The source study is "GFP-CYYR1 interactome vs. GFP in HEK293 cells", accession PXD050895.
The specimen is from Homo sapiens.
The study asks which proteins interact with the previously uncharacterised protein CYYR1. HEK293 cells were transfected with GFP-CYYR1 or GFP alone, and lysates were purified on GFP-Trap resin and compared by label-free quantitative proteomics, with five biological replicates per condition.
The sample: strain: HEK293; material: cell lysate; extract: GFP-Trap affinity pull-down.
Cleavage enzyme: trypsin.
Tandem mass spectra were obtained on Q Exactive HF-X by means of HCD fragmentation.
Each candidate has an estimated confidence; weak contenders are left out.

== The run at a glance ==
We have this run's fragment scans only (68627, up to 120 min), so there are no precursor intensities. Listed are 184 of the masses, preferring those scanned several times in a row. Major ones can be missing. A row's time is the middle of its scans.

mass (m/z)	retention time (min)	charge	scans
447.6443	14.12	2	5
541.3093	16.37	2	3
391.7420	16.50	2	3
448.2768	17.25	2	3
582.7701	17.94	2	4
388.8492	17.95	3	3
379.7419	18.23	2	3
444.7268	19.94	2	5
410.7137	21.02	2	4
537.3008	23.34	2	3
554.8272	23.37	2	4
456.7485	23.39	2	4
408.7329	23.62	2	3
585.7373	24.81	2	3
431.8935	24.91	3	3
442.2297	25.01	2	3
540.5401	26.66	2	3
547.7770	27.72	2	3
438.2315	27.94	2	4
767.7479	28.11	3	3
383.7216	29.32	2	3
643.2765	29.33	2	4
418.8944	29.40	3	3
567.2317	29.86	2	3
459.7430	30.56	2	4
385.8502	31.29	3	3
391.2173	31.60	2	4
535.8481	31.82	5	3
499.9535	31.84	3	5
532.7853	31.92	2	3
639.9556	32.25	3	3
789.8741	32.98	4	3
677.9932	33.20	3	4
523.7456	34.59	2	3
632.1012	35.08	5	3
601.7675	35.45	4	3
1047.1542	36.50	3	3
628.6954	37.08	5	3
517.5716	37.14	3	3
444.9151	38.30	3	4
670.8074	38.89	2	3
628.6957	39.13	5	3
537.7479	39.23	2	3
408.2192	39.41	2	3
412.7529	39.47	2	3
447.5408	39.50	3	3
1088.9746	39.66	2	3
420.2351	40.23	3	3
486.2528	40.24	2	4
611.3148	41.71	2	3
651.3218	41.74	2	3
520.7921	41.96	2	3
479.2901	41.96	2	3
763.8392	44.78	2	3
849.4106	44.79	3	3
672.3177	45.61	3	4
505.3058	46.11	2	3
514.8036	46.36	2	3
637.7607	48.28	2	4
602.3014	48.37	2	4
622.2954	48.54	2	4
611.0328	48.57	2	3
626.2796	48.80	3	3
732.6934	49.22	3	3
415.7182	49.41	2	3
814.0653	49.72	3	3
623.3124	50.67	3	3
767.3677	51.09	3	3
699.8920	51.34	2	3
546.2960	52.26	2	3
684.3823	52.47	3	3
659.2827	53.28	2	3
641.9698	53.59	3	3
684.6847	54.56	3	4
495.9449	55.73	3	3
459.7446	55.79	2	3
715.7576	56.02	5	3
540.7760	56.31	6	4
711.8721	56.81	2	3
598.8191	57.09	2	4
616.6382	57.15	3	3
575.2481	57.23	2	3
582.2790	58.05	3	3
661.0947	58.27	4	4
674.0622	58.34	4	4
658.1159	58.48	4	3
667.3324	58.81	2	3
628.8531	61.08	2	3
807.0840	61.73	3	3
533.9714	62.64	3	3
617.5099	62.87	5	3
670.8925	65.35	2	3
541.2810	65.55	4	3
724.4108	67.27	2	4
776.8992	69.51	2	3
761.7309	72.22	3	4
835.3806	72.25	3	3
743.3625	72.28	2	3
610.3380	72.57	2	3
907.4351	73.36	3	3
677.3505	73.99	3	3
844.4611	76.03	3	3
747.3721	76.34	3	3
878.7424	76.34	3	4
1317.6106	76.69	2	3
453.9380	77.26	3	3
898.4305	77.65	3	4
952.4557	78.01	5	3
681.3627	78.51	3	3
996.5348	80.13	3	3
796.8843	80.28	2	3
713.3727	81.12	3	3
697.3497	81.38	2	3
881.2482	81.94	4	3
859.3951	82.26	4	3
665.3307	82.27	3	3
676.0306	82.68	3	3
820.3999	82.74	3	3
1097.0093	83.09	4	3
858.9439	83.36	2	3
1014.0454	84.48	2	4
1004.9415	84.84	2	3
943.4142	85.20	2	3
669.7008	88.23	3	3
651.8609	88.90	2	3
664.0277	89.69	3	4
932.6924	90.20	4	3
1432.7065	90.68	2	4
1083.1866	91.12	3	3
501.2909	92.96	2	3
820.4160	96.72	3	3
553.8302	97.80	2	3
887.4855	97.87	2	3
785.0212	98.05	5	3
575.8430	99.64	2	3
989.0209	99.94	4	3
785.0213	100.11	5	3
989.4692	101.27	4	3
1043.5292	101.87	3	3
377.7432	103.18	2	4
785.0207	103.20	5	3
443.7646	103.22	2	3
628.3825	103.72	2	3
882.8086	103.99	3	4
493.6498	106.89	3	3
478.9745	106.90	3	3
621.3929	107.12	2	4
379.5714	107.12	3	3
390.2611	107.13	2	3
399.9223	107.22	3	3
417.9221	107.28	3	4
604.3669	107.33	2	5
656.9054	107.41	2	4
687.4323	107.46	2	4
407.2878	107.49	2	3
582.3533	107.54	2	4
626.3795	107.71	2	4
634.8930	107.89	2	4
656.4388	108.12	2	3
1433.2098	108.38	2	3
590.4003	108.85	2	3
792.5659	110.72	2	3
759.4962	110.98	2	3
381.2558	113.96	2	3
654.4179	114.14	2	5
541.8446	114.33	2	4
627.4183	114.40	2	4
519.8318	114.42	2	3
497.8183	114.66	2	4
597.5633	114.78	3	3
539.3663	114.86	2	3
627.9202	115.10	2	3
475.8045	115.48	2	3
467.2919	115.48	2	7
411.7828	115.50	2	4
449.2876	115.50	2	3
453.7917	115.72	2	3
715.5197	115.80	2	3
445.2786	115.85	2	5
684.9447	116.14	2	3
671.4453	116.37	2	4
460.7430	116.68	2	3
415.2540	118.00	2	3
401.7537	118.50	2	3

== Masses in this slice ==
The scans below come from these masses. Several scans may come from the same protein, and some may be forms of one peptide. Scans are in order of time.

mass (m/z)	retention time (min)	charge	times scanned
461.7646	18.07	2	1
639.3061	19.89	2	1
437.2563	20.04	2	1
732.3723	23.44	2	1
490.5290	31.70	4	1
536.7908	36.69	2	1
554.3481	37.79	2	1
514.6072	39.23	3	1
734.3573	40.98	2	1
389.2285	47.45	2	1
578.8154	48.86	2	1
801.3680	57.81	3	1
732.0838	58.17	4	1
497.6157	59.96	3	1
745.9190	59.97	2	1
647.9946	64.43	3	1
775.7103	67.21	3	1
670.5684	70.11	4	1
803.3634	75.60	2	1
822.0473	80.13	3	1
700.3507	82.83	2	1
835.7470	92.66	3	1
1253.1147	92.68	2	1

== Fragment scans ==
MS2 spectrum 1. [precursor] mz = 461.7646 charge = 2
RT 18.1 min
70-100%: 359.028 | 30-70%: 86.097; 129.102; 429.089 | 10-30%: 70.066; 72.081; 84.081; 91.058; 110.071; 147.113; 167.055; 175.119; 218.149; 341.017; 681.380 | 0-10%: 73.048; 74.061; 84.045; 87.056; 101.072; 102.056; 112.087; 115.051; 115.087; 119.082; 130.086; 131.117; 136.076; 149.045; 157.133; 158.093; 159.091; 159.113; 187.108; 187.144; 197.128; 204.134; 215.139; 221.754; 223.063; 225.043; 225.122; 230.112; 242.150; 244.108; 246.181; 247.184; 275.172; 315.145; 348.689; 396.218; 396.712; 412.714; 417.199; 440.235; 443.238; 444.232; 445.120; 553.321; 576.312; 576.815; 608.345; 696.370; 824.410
Peak labels: 175.119 = y1, 440.235 = y3, 553.321 = y4, 681.380 = y5, 242.150 = b2, 158.093 = y1-NH3, 396.712 = y6-NH3++, 225.122 = b2-NH3, 84.045 = Imm-Q-NH3, 86.097 = Imm-L/I, 101.072 = Imm-Q, 110.071 = Imm-H, 112.087 = Imm-R-NH3
Best candidate: LQQLQHR (prob. 0.95)
From: Putative ATP-dependent DNA helicase DDX12 (DDX12P, Q92771) (or a close relative)

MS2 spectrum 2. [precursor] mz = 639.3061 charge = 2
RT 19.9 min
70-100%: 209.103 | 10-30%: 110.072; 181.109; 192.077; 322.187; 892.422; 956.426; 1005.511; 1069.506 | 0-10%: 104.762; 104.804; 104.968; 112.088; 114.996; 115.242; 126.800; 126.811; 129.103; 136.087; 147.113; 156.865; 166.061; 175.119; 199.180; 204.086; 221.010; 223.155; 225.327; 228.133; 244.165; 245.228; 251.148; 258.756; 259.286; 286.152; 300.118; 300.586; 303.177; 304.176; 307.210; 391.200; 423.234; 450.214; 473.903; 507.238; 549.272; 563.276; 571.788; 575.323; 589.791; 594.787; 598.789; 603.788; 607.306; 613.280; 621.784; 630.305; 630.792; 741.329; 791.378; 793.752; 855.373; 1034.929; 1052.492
Peak labels: 175.119 = y1, 303.177 = y2, 450.214 = y3, 613.280 = y4, 741.329 = y5, 855.373 = y6, 956.426 = y7, 1069.506 = y8, 603.788 = y9++, 209.103 = b2, 322.187 = b3, 423.234 = b4, 286.152 = y2-NH3, 791.378 = y6-CH4SO, 892.422 = y7-CH4SO, 1005.511 = y8-CH4SO, 1052.492 = y8-NH3, 571.788 = y9-CH4SO++, 594.787 = y9-H2O++, 304.176 = b3-H2O, 181.109 = a2, 607.306 = precursor-CH4SO++, 630.305 = precursor-H2O++, 630.792 = precursor-NH3++, 223.155 = int. HL-CO, 251.148 = int. HL, 110.072 = Imm-H, 112.088 = Imm-R-NH3
Best candidate: AHLTNQYM(ox)QR (prob. 0.99)
From: Polyadenylate-binding protein 1 (PABPC1, P11940) (or a close relative)

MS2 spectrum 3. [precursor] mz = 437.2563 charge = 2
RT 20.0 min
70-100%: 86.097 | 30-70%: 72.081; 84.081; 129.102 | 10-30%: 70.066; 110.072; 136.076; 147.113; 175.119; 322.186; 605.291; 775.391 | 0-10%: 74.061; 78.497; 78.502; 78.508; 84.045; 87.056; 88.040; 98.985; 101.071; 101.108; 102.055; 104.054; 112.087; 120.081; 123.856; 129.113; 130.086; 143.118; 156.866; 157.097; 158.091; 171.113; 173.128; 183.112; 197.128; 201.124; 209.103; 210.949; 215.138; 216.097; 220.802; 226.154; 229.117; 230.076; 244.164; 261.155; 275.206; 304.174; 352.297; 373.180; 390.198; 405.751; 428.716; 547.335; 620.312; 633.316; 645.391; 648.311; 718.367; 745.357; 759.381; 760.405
Peak labels: 147.113 = y1, 275.206 = y2, 645.391 = y5, 760.405 = y6, 229.117 = b2, 129.102 = y1-H2O, 130.086 = y1-NH3, 201.124 = a2, 84.045 = Imm-E-H2O, 84.081 = Imm-K-NH3, 86.097 = Imm-L/I, 88.040 = Imm-D, 101.071 = Imm-Q, 101.108 = Imm-K, 102.055 = Imm-E
Best candidate: LDIQEKK (prob. 0.90)
From: ATP-dependent DNA/RNA helicase DHX36 (DHX36, Q9H2U1)

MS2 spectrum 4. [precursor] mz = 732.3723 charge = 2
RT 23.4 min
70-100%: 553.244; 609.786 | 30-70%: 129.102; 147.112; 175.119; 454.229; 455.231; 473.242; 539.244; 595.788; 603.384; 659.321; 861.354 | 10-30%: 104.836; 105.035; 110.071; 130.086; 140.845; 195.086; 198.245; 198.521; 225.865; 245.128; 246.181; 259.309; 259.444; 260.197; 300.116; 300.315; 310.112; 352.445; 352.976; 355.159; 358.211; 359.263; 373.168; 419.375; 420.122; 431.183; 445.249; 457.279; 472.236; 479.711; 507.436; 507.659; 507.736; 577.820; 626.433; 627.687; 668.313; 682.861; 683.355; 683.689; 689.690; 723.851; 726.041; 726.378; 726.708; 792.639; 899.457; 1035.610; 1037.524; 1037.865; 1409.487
Peak labels: 147.112 = y1, 246.181 = y2, 359.263 = y3, 603.384 = y5, 577.820 = y9++, 195.086 = b2, 310.112 = b3, 861.354 = b7, 431.183 = b7++, 479.711 = b8++, 553.244 = b9++, 609.786 = b10++, 659.321 = b11++, 129.102 = y1-H2O, 130.086 = y1-NH3, 723.851 = precursor-NH3++, 358.211 = int. PFL, 457.279 = int. PFLV, 110.071 = Imm-H
Best candidate: GHDEREHPFLVK (prob. 0.99)
From: DNA-dependent protein kinase catalytic subunit (PRKDC, P78527)

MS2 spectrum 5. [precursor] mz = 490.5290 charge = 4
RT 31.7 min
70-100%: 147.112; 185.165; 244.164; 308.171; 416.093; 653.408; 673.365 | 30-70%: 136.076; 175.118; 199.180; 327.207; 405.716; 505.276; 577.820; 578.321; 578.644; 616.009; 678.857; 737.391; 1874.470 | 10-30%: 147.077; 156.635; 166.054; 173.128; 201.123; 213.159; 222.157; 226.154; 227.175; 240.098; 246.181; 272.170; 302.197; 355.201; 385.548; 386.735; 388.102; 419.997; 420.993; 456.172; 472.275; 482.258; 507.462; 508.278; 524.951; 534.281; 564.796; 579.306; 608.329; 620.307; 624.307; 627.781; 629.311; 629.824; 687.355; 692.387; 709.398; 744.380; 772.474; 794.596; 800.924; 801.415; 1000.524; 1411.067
Relative to scan 4, this peptide measures about 495.36 Da heavier. The peaks in common include scan 4's y1, y2 and y9++. Moved by the same mass, divided by the ion's charge: that scan's b7++ to 678.857 (b11++ here), b9++ to 800.924 (b13++ here).
Peak labels: 147.112 = y1, 246.181 = y2, 302.197 = y5++, 577.820 = y9++, 385.548 = y9+++, 405.716 = y13++++, 578.321 = y14+++, 616.009 = y15+++, 227.175 = b2, 678.857 = b11++, 800.924 = b13++, 534.281 = b13+++, 801.415 = y13-H2O++, 199.180 = a2
Best candidate: IIIRGHDEREHPFLVK (prob. 0.90)
From: DNA-dependent protein kinase catalytic subunit (PRKDC, P78527)

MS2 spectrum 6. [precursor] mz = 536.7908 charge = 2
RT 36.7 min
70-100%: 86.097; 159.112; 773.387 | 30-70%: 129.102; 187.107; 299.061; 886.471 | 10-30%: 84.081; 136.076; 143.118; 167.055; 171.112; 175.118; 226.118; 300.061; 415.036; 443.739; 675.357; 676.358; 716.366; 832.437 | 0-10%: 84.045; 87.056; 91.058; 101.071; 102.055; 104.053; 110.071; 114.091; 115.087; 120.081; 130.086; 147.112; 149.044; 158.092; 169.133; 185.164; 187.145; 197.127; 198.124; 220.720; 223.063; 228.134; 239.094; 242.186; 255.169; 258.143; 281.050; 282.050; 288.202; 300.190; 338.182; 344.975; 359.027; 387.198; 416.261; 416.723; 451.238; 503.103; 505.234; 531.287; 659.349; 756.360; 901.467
Peak labels: 175.118 = y1, 288.202 = y2, 416.261 = y3, 531.287 = y4, 659.349 = y5, 716.366 = y6, 773.387 = y7, 387.198 = y7++, 886.471 = y8, 443.739 = y8++, 187.107 = b2, 300.190 = b3, 158.092 = y1-NH3, 756.360 = y7-NH3, 159.112 = a2, 143.118 = int. LG-CO, 171.112 = int. LG, 228.134 = int. LGG, 84.045 = Imm-Q-NH3, 86.097 = Imm-L/I, 101.071 = Imm-Q
Best candidate: SVLGGQDQLR (prob. 0.99)
From: WD repeat-containing protein 18 (WDR18, Q9BV38)

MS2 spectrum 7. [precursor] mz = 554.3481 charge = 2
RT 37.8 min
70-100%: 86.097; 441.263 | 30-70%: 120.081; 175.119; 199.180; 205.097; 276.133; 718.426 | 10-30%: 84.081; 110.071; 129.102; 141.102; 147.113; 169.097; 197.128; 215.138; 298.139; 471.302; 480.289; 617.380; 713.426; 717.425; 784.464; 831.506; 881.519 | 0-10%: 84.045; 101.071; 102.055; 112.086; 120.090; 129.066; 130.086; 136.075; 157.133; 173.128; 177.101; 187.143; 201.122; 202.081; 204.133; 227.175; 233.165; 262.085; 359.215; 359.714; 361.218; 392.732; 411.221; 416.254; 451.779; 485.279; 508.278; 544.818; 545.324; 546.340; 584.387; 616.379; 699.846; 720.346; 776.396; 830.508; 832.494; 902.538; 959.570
Peak labels: 175.119 = y1, 471.302 = y4, 584.387 = y5, 713.426 = y6, 784.464 = y7, 392.732 = y7++, 881.519 = y8, 441.263 = y8++, 227.175 = b2, 199.180 = a2, 298.139 = int. PAE, 411.221 = int. LPAE, 508.278 = int. PAELP, 84.045 = Imm-E-H2O, 84.081 = Imm-K-NH3, 86.097 = Imm-L/I, 102.055 = Imm-E, 112.086 = Imm-R-NH3
Best candidate: LLPAELPAKR (prob. 0.99)
From: DNA-dependent protein kinase catalytic subunit (PRKDC, P78527)

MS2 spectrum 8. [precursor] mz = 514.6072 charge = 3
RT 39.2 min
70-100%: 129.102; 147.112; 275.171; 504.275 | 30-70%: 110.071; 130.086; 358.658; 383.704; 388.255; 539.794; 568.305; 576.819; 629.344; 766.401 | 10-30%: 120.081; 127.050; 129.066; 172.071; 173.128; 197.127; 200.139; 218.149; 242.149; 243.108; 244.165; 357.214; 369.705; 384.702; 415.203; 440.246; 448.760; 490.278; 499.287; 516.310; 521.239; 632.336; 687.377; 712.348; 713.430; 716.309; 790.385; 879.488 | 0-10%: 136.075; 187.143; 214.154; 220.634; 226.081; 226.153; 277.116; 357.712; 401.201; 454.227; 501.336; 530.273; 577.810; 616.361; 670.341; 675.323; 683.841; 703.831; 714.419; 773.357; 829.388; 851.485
Peak labels: 147.112 = y1, 388.255 = y3, 501.336 = y4, 616.361 = y5, 713.430 = y6, 357.214 = y6++, 568.305 = y10++, 716.309 = b6, 358.658 = b6++, 829.388 = b7, 415.203 = b7++, 521.239 = b9++, 129.102 = y1-H2O, 130.086 = y1-NH3, 454.227 = int. PDIQ, 110.071 = Imm-H, 136.075 = Imm-Y
Best candidate: SYRHGDLPDIQIK (prob. 0.98)
From: DNA-dependent protein kinase catalytic subunit (PRKDC, P78527)

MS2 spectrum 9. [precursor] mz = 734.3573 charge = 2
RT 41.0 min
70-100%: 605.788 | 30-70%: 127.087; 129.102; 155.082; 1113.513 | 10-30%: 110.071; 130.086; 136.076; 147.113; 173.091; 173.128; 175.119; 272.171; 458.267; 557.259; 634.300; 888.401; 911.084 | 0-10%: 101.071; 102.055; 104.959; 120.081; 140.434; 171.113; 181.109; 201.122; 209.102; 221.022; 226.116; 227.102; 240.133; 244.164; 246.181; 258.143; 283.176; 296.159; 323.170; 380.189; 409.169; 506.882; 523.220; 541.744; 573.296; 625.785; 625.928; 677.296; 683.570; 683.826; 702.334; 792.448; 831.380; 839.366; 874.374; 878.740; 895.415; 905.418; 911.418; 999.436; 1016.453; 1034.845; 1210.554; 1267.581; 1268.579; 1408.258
Peak labels: 175.119 = y1, 272.171 = y2, 458.267 = y4, 573.296 = y5, 702.334 = y6, 831.380 = y7, 888.401 = y8, 1016.453 = y9, 1113.513 = y10, 557.259 = y10++, 1210.554 = y11, 605.788 = y11++, 1267.581 = y12, 634.300 = y12++, 201.122 = b2, 258.143 = b3, 895.415 = b9, 999.436 = y9-NH3, 625.785 = y12-NH3++, 240.133 = b3-H2O, 173.128 = a2, 127.087 = int. GP-CO, 155.082 = int. GP, 171.113 = int. LG, 226.116 = int. PQ, 323.170 = int. PPQ, 380.189 = int. GPPQ, 101.071 = Imm-Q, 102.055 = Imm-E, 1268.579 = y12 M+1
Best candidate: SLGPPQGEEDSVPR (prob. 0.99)
From: DNA-dependent protein kinase catalytic subunit (PRKDC, P78527)

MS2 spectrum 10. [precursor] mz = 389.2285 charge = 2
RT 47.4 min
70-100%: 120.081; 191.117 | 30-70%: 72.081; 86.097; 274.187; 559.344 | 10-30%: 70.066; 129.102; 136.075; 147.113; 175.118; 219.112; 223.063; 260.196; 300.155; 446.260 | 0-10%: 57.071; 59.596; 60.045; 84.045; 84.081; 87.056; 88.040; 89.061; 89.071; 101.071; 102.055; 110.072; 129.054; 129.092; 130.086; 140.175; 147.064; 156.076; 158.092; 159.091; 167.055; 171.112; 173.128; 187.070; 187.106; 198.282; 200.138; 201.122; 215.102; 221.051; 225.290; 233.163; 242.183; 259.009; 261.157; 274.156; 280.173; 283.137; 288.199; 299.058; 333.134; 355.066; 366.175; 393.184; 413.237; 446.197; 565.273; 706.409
Peak labels: 147.113 = y1, 260.196 = y2, 446.260 = y4, 559.344 = y5, 280.173 = y5++, 706.409 = y6, 219.112 = b2, 129.102 = y1-H2O, 130.086 = y1-NH3, 242.183 = y2-H2O, 191.117 = a2, 171.112 = int. LG, 187.070 = int. GE, 233.163 = int. FL-CO, 261.157 = int. FL, 300.155 = int. LGE, 413.237 = int. LGEL, 84.045 = Imm-E-H2O, 84.081 = Imm-K-NH3, 86.097 = Imm-L/I, 102.055 = Imm-E, 120.081 = Imm-F
Best candidate: AFLGELK (prob. 0.75)
From: DNA-dependent protein kinase catalytic subunit (PRKDC, P78527), if the peptide is right

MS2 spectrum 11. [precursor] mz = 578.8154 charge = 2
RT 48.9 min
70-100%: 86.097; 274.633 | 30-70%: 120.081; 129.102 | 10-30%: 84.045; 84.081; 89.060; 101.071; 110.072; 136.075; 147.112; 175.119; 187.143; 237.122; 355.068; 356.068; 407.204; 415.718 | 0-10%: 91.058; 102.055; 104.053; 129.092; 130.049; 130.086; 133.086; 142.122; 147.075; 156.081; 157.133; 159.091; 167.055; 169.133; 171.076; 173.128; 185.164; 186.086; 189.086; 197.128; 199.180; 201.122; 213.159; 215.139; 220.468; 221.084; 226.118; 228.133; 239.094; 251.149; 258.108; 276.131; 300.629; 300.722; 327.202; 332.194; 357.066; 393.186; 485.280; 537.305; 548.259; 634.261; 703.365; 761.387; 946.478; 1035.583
Peak labels: none made
Best candidate: unknown

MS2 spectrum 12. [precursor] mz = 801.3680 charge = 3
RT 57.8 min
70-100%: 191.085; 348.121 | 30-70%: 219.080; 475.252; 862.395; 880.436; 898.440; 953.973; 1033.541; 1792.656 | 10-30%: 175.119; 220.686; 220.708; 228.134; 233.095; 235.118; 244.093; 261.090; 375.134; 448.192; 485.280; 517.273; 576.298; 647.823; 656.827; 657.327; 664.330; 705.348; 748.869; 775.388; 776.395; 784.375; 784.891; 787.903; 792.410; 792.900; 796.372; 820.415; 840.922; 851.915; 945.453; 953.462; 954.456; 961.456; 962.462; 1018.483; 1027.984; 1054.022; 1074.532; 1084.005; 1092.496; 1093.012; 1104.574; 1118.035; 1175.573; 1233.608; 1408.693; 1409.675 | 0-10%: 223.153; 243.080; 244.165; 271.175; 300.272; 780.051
Peak labels: 475.252 = y5, 576.298 = y6, 862.395 = y10, 961.456 = y11, 1074.532 = y12, 1175.573 = y13, 656.827 = y14++, 1409.675 = y15, 705.348 = y15++, 748.869 = y16++, 784.375 = y17++, 840.922 = y18++, 898.440 = y19++, 962.462 = y20++, 1027.984 = y21++, 1092.496 = y22++, 219.080 = b2, 348.121 = b3, 647.823 = y14-H2O++, 775.388 = y17-H2O++, 953.462 = y20-H2O++, 953.973 = y20-NH3++, 1084.005 = y22-NH3++, 191.085 = a2, 233.095 = int. ME-CO, 235.118 = int. PH, 243.080 = int. ME-H2O, 244.093 = int. QD, 261.090 = int. ME, 657.327 = y14++ M+1
Best candidate: SMEMQDLASPHTLVGGGDTPGSSK (prob. 0.99)
From: Protein phosphatase EYA4 (EYA4, O95677)

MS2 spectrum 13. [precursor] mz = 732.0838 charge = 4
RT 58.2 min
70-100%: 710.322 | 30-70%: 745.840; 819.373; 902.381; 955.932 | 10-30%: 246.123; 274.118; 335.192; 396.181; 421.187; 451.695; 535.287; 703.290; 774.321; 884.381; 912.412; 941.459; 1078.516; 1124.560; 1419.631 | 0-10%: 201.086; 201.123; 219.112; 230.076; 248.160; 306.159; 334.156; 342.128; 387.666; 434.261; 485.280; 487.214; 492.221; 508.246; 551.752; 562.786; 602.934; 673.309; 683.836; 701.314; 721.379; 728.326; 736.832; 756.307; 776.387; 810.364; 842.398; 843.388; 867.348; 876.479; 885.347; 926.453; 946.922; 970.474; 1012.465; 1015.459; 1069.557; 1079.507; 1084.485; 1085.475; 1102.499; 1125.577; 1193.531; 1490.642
Peak labels: 248.160 = y2, 335.192 = y3, 434.261 = y4, 721.379 = y7, 941.459 = y9, 1078.516 = y10, 1193.531 = y11, 1419.631 = y13, 710.322 = y13++, 745.840 = y14++, 819.373 = y15++, 912.412 = y16++, 955.932 = y17++, 1012.465 = y18++, 230.076 = b2, 487.214 = b4, 703.290 = b6, 774.321 = b7, 387.666 = b7++, 902.381 = b8, 451.695 = b8++, 1015.459 = b9, 1102.499 = b10, 551.752 = b10++, 701.314 = y13-H2O++, 736.832 = y14-H2O++, 810.364 = y15-H2O++, 946.922 = y17-H2O++, 756.307 = b7-H2O, 884.381 = b8-H2O, 885.347 = b8-NH3, 1084.485 = b10-H2O, 1085.475 = b10-NH3, 201.086 = int. EA, 201.123 = int. IS, 219.112 = int. FA, 246.123 = int. SW-CO, 274.118 = int. SW, 306.159 = int. WF-CO, 334.156 = int. WF, 342.128 = int. PED, 421.187 = int. SWF, 492.221 = int. SWFA
Best candidate: NDKESEAQISWFAPEDHGYGTEVSTK (prob. 0.99)
From: ATP-dependent DNA/RNA helicase DHX36 (DHX36, Q9H2U1)

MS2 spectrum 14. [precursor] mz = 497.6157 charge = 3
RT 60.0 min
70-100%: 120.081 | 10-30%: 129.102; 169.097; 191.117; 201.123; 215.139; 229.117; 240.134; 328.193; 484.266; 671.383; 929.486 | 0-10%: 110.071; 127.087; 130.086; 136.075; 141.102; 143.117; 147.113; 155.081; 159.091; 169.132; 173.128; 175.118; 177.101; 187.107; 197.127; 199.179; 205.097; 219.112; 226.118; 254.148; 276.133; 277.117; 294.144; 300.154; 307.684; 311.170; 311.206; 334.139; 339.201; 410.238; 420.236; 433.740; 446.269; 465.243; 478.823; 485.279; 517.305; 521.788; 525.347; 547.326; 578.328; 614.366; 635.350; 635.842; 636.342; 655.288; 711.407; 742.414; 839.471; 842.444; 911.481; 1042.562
Peak labels: 175.118 = y1, 446.269 = y4, 517.305 = y5, 614.366 = y6, 307.684 = y6++, 671.383 = y7, 742.414 = y8, 839.471 = y9, 420.236 = y9++, 215.139 = a2
Best candidate: ELPAAVAPAGPASLAR (prob. 0.90)
From: 6-phosphogluconolactonase (PGLS, O95336)

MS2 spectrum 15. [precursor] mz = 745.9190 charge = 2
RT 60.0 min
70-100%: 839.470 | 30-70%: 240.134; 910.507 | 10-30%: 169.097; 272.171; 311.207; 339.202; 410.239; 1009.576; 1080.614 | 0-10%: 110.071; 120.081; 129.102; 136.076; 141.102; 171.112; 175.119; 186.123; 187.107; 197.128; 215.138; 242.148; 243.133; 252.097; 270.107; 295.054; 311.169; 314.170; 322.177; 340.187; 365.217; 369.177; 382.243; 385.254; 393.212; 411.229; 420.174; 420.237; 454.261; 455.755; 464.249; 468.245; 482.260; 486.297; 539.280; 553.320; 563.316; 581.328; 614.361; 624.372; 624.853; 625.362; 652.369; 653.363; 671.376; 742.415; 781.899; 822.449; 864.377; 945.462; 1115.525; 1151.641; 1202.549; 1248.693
The same neutral mass as scan 14, in a different charge state and at about the same time. The peaks in common include that scan's y1, y6, y7, y8, y9 and y9++.
Peak labels: 175.119 = y1, 614.361 = y6, 671.376 = y7, 742.415 = y8, 839.470 = y9, 420.237 = y9++, 910.507 = y10, 455.755 = y10++, 1009.576 = y11, 1080.614 = y12, 1151.641 = y13, 1248.693 = y14, 624.853 = y14++, 243.133 = b2, 340.187 = b3, 411.229 = b4, 482.260 = b5, 581.328 = b6, 652.369 = b7, 653.363 = y7-H2O, 822.449 = y9-NH3, 322.177 = b3-H2O, 393.212 = b4-H2O, 464.249 = b5-H2O, 563.316 = b6-H2O, 215.138 = a2, 454.261 = a5, 624.372 = a7, 141.102 = int. PA-CO, 169.097 = int. PA, 171.112 = int. AV, 240.134 = int. PAA, 242.148 = int. AAV, 339.202 = int. PAAV, 410.239 = int. PAAVA
Best candidate: ELPAAVAPAGPASLAR (prob. 0.99)
From: 6-phosphogluconolactonase (PGLS, O95336)

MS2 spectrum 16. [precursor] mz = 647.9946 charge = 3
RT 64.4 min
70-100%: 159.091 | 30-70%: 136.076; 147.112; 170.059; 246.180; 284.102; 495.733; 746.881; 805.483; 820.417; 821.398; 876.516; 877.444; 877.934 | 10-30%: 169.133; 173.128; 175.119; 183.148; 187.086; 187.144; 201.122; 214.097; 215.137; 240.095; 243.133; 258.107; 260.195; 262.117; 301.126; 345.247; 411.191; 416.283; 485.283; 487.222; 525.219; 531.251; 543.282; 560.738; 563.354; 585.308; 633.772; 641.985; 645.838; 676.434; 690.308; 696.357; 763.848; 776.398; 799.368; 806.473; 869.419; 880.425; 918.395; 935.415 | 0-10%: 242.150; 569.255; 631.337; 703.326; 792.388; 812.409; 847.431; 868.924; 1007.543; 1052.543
Peak labels: 147.112 = y1, 246.180 = y2, 345.247 = y3, 173.128 = y3++, 416.283 = y4, 563.354 = y5, 676.434 = y6, 805.483 = y7, 876.516 = y8, 1007.543 = y9, 543.282 = b4, 411.191 = b6++, 935.415 = b7, 569.255 = b9++, 633.772 = b10++, 690.308 = b11++, 763.848 = b12++, 799.368 = b13++, 918.395 = b7-NH3, 525.219 = b8-NH3++, 560.738 = b9-NH3++, 641.985 = precursor-H2O+++, 215.137 = int. EL-CO, 243.133 = int. EL, 136.076 = Imm-Y
Best candidate: EREKYDNMAELFAVVK (prob. 0.99)
From: Vacuolar protein sorting-associated protein 28 homolog (VPS28, Q9UK41)

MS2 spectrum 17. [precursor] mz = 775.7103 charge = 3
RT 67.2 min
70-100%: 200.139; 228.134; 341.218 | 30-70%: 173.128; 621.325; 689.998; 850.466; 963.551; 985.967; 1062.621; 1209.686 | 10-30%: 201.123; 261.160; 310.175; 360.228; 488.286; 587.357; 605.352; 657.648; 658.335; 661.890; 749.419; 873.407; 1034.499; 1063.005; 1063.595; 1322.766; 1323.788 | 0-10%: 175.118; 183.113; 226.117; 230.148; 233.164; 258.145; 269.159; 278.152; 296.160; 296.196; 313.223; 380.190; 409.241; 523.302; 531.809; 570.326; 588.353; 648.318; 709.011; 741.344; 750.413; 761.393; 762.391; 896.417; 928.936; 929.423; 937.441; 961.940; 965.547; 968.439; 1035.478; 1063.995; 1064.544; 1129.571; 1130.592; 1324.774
Relative to scan 9, the neutral mass is about 857.41 Da heavier. The peaks in common include that scan's b2 and b3. Moved by the same mass, divided by the ion's charge: that scan's y2 to 1129.571 (y9 here), y10++ to 985.967 (y17++ here), y11++ to 1034.499 (y18++ here), y12++ to 1063.005 (y19++ here).
Peak labels: 278.152 = y2, 648.318 = y5, 761.393 = y6, 1129.571 = y9, 658.335 = y11++, 873.407 = y15++, 937.441 = y16++, 985.967 = y17++, 1034.499 = y18++, 689.998 = y18+++, 1063.005 = y19++, 201.123 = b2, 258.145 = b3, 928.936 = y16-NH3++, 183.113 = b2-H2O, 173.128 = a2, 230.148 = a3, 380.190 = int. GPPQ
Best candidate: SLGPPQGEEDSVPRDLPSWMK (prob. 0.99)
From: DNA-dependent protein kinase catalytic subunit (PRKDC, P78527)
Another precursor seems to contribute: NILFVITKPDVYK, 2+, precursor 775.45. Ions: 228.134 = b2, 310.175 = y2, 341.218 = b3, 409.241 = y3, 488.286 = b4, 587.357 = b5, 621.325 = y5, 749.419 = y6, 850.466 = y7, 963.551 = y8, 1062.621 = y9, 1209.686 = y10, 1322.766 = y11

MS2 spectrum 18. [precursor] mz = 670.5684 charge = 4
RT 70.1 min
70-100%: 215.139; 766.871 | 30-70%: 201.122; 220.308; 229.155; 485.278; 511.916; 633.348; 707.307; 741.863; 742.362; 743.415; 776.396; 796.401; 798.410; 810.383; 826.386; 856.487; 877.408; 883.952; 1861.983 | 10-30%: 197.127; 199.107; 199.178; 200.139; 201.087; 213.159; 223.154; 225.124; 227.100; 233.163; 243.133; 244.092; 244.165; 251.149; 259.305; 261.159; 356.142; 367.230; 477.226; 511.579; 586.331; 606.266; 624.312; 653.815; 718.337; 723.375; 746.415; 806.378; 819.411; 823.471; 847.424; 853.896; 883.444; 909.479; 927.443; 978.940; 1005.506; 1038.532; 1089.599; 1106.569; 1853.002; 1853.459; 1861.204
Peak labels: 477.226 = y4, 606.266 = y5, 707.307 = y6, 806.378 = y7, 877.408 = y8, 1005.506 = y9, 1106.569 = y10, 653.815 = y12++, 718.337 = y13++, 766.871 = y14++, 511.579 = y14+++, 810.383 = y15++, 853.896 = y16++, 927.443 = y17++, 978.940 = y18++, 624.312 = b6, 723.375 = b7, 826.386 = b8, 199.107 = b2-NH3, 356.142 = int. PEE, 511.916 = y14+++ M+1
Best candidate: SKGFGFVCFSSPEEATKAVTEMNGR (prob. 0.99)
From: Polyadenylate-binding protein 1 (PABPC1, P11940) (or a close relative)

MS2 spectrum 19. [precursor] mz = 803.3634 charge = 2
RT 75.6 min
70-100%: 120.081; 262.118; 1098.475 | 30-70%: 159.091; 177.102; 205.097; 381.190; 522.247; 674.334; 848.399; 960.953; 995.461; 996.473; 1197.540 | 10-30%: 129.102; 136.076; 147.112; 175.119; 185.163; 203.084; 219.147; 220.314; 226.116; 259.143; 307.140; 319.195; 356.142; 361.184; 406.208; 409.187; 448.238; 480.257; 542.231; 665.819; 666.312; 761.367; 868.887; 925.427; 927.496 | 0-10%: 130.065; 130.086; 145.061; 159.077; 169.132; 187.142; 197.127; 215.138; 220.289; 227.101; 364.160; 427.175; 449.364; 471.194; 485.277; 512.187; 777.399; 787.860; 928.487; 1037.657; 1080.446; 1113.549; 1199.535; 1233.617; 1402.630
Peak labels: 147.112 = y1, 319.195 = y3, 448.238 = y4, 674.334 = y6, 761.367 = y7, 381.190 = y7++, 848.399 = y8, 995.461 = y9, 1098.475 = y10, 1197.540 = y11, 205.097 = b2, 262.118 = b3, 409.187 = b4, 129.102 = y1-H2O, 130.086 = y1-NH3, 177.102 = a2, 203.084 = int. VC, 227.101 = int. PE, 356.142 = int. PEE, 120.081 = Imm-F
Best candidate: GFGFVCFSSPEEATK (prob. 0.99)
From: Polyadenylate-binding protein 1 (PABPC1, P11940) (or a close relative)

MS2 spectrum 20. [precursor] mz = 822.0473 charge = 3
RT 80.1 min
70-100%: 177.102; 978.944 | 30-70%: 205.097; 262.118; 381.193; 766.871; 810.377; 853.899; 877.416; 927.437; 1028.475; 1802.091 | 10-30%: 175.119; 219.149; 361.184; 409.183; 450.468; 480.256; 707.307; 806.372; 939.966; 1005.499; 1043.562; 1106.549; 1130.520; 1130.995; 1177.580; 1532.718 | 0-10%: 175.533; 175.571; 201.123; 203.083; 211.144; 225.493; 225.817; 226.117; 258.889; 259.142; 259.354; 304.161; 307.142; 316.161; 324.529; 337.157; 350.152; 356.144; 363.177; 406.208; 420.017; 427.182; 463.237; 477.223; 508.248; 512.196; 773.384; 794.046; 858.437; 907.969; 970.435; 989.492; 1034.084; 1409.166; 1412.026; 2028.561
Relative to scan 18, this peptide measures about 215.12 Da lighter. Recurring here: that scan's y8, y9, y10, y14++, y15++, y16++, y17++ and y18++. Moved by the same mass: scan 18's b6 to 409.183 (b4 here), b7 to 508.248 (b5 here).
Peak labels: 175.119 = y1, 477.223 = y4, 707.307 = y6, 806.372 = y7, 877.416 = y8, 1005.499 = y9, 1106.549 = y10, 1177.580 = y11, 1532.718 = y14, 766.871 = y14++, 810.377 = y15++, 853.899 = y16++, 927.437 = y17++, 978.944 = y18++, 1028.475 = y19++, 1130.520 = y21++, 205.097 = b2, 262.118 = b3, 409.183 = b4, 508.248 = b5, 970.435 = y18-NH3++, 177.102 = a2, 381.193 = a4, 480.256 = a5, 201.123 = int. VT, 203.083 = int. VC, 350.152 = int. FVC, 356.144 = int. PEE, 427.182 = int. PEEA
Best candidate: GFGFVCFSSPEEATKAVTEMNGR (prob. 0.99)
From: Polyadenylate-binding protein 1 (PABPC1, P11940) (or a close relative)

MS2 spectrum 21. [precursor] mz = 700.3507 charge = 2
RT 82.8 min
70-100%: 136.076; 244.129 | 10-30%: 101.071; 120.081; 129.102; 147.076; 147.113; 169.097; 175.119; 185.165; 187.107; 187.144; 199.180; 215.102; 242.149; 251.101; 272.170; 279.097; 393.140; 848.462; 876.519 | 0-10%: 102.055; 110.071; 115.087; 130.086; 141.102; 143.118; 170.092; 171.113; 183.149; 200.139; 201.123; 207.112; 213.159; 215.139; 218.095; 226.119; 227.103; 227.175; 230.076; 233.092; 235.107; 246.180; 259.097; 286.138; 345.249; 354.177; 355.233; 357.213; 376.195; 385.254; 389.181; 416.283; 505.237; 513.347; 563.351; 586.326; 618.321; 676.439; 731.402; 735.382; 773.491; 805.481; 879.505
Against scan 16, the neutral mass is about 542.28 Da lighter. The peaks in common include scan 16's y1, y2, y3, y4, y5, y6, y7 and y8. Moved by the same mass: that scan's b7 to 393.140 (b3 here).
Peak labels: 147.113 = y1, 246.180 = y2, 345.249 = y3, 416.283 = y4, 563.351 = y5, 676.439 = y6, 805.481 = y7, 876.519 = y8, 279.097 = b2, 393.140 = b3, 129.102 = y1-H2O, 130.086 = y1-NH3, 251.101 = a2, 102.055 = Imm-E, 120.081 = Imm-F, 136.076 = Imm-Y
Best candidate: YDNMAELFAVVK (prob. 0.99)
From: Vacuolar protein sorting-associated protein 28 homolog (VPS28, Q9UK41)

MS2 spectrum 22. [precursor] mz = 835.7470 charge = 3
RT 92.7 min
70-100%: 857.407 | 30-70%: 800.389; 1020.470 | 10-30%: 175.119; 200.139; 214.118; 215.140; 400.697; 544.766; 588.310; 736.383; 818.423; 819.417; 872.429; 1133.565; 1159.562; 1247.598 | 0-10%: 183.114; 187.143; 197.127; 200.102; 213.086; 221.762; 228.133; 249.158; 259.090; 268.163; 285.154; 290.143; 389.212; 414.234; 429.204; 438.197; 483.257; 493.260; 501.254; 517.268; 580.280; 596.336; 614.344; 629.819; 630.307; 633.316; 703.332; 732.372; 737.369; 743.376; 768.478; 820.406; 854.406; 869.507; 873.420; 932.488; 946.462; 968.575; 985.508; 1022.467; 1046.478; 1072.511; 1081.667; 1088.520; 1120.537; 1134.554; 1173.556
Peak labels: 175.119 = y1, 290.143 = y2, 389.212 = y3, 517.268 = y4, 588.310 = y5, 703.332 = y6, 800.389 = y7, 400.697 = y7++, 857.407 = y8, 429.204 = y8++, 1020.470 = y9, 1133.565 = y10, 1247.598 = y11, 946.462 = y17++, 215.140 = b2, 414.234 = b4, 614.344 = b6, 872.429 = b8, 985.508 = b9, 1088.520 = b10, 1159.562 = b11, 873.420 = y16-NH3++, 197.127 = b2-H2O, 268.163 = b3-H2O, 483.257 = b5-H2O, 596.336 = b6-H2O, 187.143 = a2, 200.102 = int. AQ, 200.139 = int. NL-CO, 213.086 = int. PD, 214.118 = int. VN, 228.133 = int. NL, 259.090 = int. EE, 285.154 = int. AVN
Best candidate: ITAQSIEELCAVNLYGPDAQVDR (prob. 0.99)
From: DNA-dependent protein kinase catalytic subunit (PRKDC, P78527)

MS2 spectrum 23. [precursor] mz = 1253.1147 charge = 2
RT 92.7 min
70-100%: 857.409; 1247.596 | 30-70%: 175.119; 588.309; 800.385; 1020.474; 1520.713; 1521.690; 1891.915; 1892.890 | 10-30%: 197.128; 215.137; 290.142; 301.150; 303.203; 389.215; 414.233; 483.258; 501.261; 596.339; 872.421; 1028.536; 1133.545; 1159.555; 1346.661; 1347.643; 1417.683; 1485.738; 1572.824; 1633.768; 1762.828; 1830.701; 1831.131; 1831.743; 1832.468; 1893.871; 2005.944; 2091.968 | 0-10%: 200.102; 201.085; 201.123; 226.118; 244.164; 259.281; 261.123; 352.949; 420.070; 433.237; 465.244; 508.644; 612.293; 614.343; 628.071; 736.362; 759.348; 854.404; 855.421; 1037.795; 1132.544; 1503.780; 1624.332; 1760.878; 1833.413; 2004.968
Same neutral mass as scan 22, in a different charge state and at about the same time. The peaks in common include that scan's y2, y3, y5, y7, y8, y9, y10 and y11.
Peak labels: 175.119 = y1, 290.142 = y2, 389.215 = y3, 588.309 = y5, 800.385 = y7, 857.409 = y8, 1020.474 = y9, 1133.545 = y10, 1247.596 = y11, 1346.661 = y12, 1417.683 = y13, 1520.713 = y14, 1633.768 = y15, 1762.828 = y16, 1891.915 = y17, 2004.968 = y18, 2091.968 = y19, 215.137 = b2, 414.233 = b4, 501.261 = b5, 614.343 = b6, 872.421 = b8, 1159.555 = b11, 1485.738 = b14, 197.128 = b2-H2O, 483.258 = b5-H2O, 596.339 = b6-H2O, 854.404 = b8-H2O, 855.421 = b8-NH3, 200.102 = int. AQ, 201.123 = int. SI, 301.150 = int. TAQ
Best candidate: ITAQSIEELCAVNLYGPDAQVDR (prob. 0.99)
From: DNA-dependent protein kinase catalytic subunit (PRKDC, P78527)

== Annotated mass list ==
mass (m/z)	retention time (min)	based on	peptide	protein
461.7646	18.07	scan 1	LQQLQHR	DDX12P (or a close relative)
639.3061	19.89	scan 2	AHLTNQYM(ox)QR	PABPC1 (or a close relative)
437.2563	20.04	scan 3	LDIQEKK	DHX36
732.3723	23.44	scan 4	GHDEREHPFLVK	PRKDC
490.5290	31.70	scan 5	IIIRGHDEREHPFLVK	PRKDC
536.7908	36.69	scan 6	SVLGGQDQLR	WDR18
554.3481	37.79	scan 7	LLPAELPAKR	PRKDC
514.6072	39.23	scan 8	SYRHGDLPDIQIK	PRKDC
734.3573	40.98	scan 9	SLGPPQGEEDSVPR	PRKDC
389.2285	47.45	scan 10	AFLGELK (uncertain)	PRKDC, if the peptide is right
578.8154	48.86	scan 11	no label	-
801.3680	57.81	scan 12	SMEMQDLASPHTLVGGGDTPGSSK	EYA4
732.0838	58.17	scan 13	NDKESEAQISWFAPEDHGYGTEVSTK	DHX36
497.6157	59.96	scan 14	ELPAAVAPAGPASLAR	PGLS
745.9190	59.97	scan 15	ELPAAVAPAGPASLAR	PGLS
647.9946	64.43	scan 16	EREKYDNMAELFAVVK	VPS28
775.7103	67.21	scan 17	SLGPPQGEEDSVPRDLPSWMK	PRKDC
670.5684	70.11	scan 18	SKGFGFVCFSSPEEATKAVTEMNGR	PABPC1 (or a close relative)
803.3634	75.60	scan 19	GFGFVCFSSPEEATK	PABPC1 (or a close relative)
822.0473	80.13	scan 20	GFGFVCFSSPEEATKAVTEMNGR	PABPC1 (or a close relative)
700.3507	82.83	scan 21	YDNMAELFAVVK	VPS28
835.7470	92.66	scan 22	ITAQSIEELCAVNLYGPDAQVDR	PRKDC
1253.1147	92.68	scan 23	ITAQSIEELCAVNLYGPDAQVDR	PRKDC

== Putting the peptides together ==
- Scans 2, 18, 19 and 20: 4 peptides of Polyadenylate-binding protein 1 (PABPC1, P11940). These scans cover residues 332-356 and 376-385 of its 636 residues. Each could also come from a close relative.
- Scans 3 and 13: 2 peptides of ATP-dependent DNA/RNA helicase DHX36 (DHX36, Q9H2U1). These scans cover residues 106-131 and 140-146 of its 1008 residues.
- Scans 4, 5, 7, 8, 9, 17, 22 and 23: 7 peptides of DNA-dependent protein kinase catalytic subunit (PRKDC, P78527). These scans cover residues 1423-1445, 2107-2127, 2774-2786, 2900-2909 and 3738-3753 of its 4128 residues. Scan 10 may belong here too.
- Scans 16 and 21: 2 peptides of Vacuolar protein sorting-associated protein 28 homolog (VPS28, Q9UK41). These scans cover residues 32-47 of its 221 residues.